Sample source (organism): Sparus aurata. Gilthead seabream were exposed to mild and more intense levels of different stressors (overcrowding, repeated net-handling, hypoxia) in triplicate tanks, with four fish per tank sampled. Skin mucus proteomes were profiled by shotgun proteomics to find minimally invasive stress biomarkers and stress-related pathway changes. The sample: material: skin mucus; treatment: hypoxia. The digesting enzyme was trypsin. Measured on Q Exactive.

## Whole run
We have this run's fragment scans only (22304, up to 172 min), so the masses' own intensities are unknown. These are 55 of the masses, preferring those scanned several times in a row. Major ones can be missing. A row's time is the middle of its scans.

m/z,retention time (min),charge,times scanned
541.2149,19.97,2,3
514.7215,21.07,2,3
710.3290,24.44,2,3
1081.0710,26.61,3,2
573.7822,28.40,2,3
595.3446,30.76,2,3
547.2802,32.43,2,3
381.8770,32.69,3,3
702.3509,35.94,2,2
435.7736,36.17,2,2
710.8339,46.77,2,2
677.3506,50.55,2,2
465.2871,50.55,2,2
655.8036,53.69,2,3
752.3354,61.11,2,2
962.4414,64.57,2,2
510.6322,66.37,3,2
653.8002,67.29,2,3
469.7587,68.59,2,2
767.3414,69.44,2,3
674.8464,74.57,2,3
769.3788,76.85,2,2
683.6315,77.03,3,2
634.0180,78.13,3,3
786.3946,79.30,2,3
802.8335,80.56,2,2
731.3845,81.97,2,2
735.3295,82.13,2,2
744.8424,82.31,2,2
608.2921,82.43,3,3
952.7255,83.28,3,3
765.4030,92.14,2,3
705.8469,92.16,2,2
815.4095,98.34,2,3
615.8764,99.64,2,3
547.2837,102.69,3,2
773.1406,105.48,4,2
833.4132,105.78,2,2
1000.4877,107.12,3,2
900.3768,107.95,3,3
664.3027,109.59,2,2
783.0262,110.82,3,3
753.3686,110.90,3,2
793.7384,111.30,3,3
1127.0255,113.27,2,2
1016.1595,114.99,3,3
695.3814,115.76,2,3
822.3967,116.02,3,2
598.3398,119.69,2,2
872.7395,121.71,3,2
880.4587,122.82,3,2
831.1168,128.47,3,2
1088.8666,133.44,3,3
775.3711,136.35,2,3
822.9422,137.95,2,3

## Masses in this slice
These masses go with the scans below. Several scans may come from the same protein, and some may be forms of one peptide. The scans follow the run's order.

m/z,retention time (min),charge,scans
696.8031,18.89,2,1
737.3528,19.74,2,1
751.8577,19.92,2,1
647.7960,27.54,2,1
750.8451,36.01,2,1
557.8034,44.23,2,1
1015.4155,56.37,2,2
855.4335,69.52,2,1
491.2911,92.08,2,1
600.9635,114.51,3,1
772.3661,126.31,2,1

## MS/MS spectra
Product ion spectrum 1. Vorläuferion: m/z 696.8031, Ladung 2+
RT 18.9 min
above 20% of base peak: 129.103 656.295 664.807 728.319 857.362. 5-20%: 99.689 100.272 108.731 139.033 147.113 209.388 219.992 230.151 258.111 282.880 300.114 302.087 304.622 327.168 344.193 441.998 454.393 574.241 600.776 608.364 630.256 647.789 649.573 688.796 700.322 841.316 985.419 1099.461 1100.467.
Interpreted peaks:
y1	147.113
b2	300.114
b6	728.319
b7	857.362
b8	985.419
b9	1099.461
y1-H2O	129.103
y2-CH4SO	230.151
y3-CH4SO	344.193
a6	700.322
p-CH4SO^2	664.807
b9+i	1100.467
Putative peptide: C(pyrocam)RNNTVEQNM(ox)K
Confidence: 75%
Next best: another sequence or form - 25%
Protein: Bifunctional glutamate/proline--tRNA ligase (EPRS1, A0A671YUF6), if the peptide is right

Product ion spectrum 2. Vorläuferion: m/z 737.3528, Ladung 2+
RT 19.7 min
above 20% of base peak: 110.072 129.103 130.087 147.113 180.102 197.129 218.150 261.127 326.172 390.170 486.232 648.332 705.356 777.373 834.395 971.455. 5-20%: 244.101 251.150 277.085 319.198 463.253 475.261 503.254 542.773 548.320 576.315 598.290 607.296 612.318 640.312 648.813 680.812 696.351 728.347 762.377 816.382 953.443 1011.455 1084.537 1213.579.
Interpreted peaks:
y1	147.113
y2	218.150
y3	319.198
y5	463.253
y8	648.332
y9	777.373
y10	834.395
y11	971.455
y11^2	486.232
y12	1084.537
y12^2	542.773
y13	1213.579
y13^2	607.296
y14^2	680.812
b2	261.127
b3	390.170
b4	503.254
b5	640.312
b10	1011.455
y1-H2O	129.103
y1-NH3	130.087
y10-H2O	816.382
y11-H2O	953.443
y13-H2O^2	598.290
y14-CH4SO^2	648.813
b2-CH4SO	197.129
b3-CH4SO	326.172
b5-CH4SO	576.315
b7-CH4SO	762.377
a4	475.261
a5	612.318
p-CH4SO^2	705.356
p-H2O^2	728.347
internal LH	251.150
internal M(ox)E	277.085
imm H	110.072
Putative peptide: LM(ox)ELHGEGGAGSTAK
Confidence: 99%
Next best: none found
Protein: Small ribosomal subunit protein eS1 (RPS3A, A0A671TUS6)

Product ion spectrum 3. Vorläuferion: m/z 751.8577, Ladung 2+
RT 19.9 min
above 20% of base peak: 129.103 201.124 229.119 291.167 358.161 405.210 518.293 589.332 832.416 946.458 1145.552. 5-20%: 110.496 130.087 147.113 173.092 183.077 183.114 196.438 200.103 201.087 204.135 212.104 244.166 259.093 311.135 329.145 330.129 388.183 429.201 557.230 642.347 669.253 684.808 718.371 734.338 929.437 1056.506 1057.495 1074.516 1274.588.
Interpreted peaks:
y1	147.113
y2	204.135
y3	291.167
y4	405.210
y5	518.293
y6	589.332
y7	718.371
y8	832.416
y9	946.458
y10	1074.516
y11	1145.552
y12	1274.588
b2	229.119
b3	358.161
b4	429.201
y1-H2O	129.103
y1-NH3	130.087
y4-NH3	388.183
y9-NH3	929.437
y10-H2O	1056.506
y10-NH3	1057.495
a2	201.124
internal EA-CO	173.092
internal EA-H2O	183.077
internal AQ	200.103
internal EA	201.087
internal EE	259.093
internal EAQ-H2O	311.135
internal EAQ	329.145
internal EEA	330.129
Putative peptide: VEEAQNNEALNSGK
Confidence: 99%
Next best: none found
Protein: Keratin, type I cytoskeletal 18-like (LOC115577206, A0A671WW90) (or a close relative)

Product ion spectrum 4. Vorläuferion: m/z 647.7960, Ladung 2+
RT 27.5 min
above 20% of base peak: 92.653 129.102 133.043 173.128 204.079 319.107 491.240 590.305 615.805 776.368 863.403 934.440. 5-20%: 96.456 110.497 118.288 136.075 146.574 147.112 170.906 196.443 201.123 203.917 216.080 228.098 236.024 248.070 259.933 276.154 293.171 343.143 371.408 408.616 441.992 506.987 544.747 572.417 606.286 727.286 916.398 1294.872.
Interpreted peaks:
y4	491.240
y5	590.305
y7	776.368
y8	863.403
y9	934.440
b2	201.123
b3-H2O	343.143
a2	173.128
internal SC(cam)A	319.107
imm C(cam)	133.043
Putative peptide: LSC(cam)ASGEVC(cam)GVR
Confidence: 99%
Next best: none found
Protein: Fc gamma binding protein (FCGBP, A0A671TVG4)

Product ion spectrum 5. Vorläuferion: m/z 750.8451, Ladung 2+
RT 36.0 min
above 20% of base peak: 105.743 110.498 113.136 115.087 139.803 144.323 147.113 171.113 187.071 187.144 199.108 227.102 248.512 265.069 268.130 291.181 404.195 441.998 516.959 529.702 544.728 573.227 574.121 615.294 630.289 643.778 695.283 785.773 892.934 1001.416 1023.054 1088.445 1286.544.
Interpreted peaks:
y1	147.113
y3	404.195
y5	615.294
y8	1001.416
y9	1088.445
y9^2	544.728
y11	1286.544
y11^2	643.778
a2	187.144
internal PC(cam)EPNP	695.283
Putative peptide: TLPTSPC(cam)EPNPC(cam)K
Confidence: 99%
Next best: none found
Protein: trypsin (LOC115571344, A0A671WWD0)

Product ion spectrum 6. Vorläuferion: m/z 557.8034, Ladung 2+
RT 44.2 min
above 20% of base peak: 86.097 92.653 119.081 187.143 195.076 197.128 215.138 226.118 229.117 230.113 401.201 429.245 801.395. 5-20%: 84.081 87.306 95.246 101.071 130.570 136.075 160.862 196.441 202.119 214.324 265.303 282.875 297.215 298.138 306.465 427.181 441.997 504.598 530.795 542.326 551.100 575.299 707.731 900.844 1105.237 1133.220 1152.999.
Interpreted peaks:
y5	575.299
y7	801.395
y7^2	401.201
b2	215.138
b2-H2O	197.128
a2	187.143
internal PEA	298.138
internal PEAE	427.181
imm K-NH3	84.081
imm L/I	86.097
Putative peptide: LTVPEAEVEK
Confidence: 90%
Next best: none found
Protein: Bifunctional glutamate/proline--tRNA ligase (EPRS1, A0A671YUF6)

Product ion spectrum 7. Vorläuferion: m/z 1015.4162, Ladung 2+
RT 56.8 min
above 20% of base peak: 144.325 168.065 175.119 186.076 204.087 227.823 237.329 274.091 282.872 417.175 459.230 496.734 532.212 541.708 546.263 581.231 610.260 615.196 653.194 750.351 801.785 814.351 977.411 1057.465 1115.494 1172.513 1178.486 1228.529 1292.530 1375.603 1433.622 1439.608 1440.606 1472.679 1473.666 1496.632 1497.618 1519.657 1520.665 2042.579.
Interpreted peaks: none made
Putative peptide: no reliable match

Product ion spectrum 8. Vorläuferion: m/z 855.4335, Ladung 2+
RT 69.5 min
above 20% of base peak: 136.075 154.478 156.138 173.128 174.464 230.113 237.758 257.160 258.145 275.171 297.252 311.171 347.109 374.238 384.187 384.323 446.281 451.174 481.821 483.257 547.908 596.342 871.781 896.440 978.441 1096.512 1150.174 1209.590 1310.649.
Interpreted peaks:
y2	275.171
y3	374.238
y7	896.440
y9	1096.512
y10	1209.590
y11	1310.649
y2-H2O	257.160
y2-NH3	258.145
b3-H2O	311.171
b5-H2O	483.257
b6-H2O	596.342
a2	173.128
internal TQ	230.113
imm Y	136.075
Putative peptide: VTQATLAEYEETVQK
Confidence: 90%
Next best: none found
Protein: aldehyde dehydrogenase (NAD(+)) (ALDH7A1, A0A671URL5)

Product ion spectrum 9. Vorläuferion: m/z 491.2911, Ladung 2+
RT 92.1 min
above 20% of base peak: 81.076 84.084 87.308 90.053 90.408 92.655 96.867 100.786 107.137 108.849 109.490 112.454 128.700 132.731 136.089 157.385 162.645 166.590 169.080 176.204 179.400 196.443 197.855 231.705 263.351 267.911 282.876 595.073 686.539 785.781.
Interpreted peaks: none made
Putative peptide: no confident match

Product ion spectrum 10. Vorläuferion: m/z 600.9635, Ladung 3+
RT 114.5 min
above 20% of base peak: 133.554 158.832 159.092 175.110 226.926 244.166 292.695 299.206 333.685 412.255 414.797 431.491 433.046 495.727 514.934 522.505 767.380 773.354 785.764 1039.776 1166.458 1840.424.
Interpreted peaks:
y2	244.166
y4	412.255
b6	773.354
imm W	159.092
Putative peptide: TREAWEMWADIPAPK
Confidence: 60%
Next best: another sequence or form - 40%
Protein: aldehyde dehydrogenase (NAD(+)) (ALDH7A1, A0A671URL5), if the peptide is right

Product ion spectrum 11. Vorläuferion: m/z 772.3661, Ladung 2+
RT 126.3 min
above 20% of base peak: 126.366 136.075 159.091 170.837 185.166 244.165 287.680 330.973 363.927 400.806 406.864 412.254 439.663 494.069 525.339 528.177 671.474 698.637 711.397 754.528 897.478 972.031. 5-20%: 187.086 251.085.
Interpreted peaks:
y2	244.165
y4	412.254
y5	525.339
y7	711.397
y8	897.478
imm W	159.091
Putative peptide: EAWEMWADIPAPK
Confidence: 90%
Next best: none found
Protein: aldehyde dehydrogenase (NAD(+)) (ALDH7A1, A0A671URL5)

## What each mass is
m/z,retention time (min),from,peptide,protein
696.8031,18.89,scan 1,C(pyrocam)RNNTVEQNM(ox)K (uncertain),"EPRS1, if the peptide is right"
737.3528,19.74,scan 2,LM(ox)ELHGEGGAGSTAK,RPS3A
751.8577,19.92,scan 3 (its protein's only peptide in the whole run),VEEAQNNEALNSGK,"Keratin, type I cytoskeletal 18-like (A0A671WW90) (or a close relative) (rests on one peptide)"
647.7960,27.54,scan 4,LSC(cam)ASGEVC(cam)GVR,FCGBP
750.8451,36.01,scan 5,TLPTSPC(cam)EPNPC(cam)K,trypsin (A0A671WWD0)
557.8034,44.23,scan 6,LTVPEAEVEK,EPRS1
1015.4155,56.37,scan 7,unlabelled,-
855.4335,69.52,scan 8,VTQATLAEYEETVQK,ALDH7A1
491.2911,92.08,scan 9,unlabelled,-
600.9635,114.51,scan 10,TREAWEMWADIPAPK (uncertain),"ALDH7A1, if the peptide is right"
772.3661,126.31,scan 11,EAWEMWADIPAPK,ALDH7A1

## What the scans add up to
- Scans 8 and 11: 2 peptides of aldehyde dehydrogenase (NAD(+)) (ALDH7A1, A0A671URL5). These scans cover residues 71-85 and 88-100 of its 467 residues. Scan 10 may belong here too.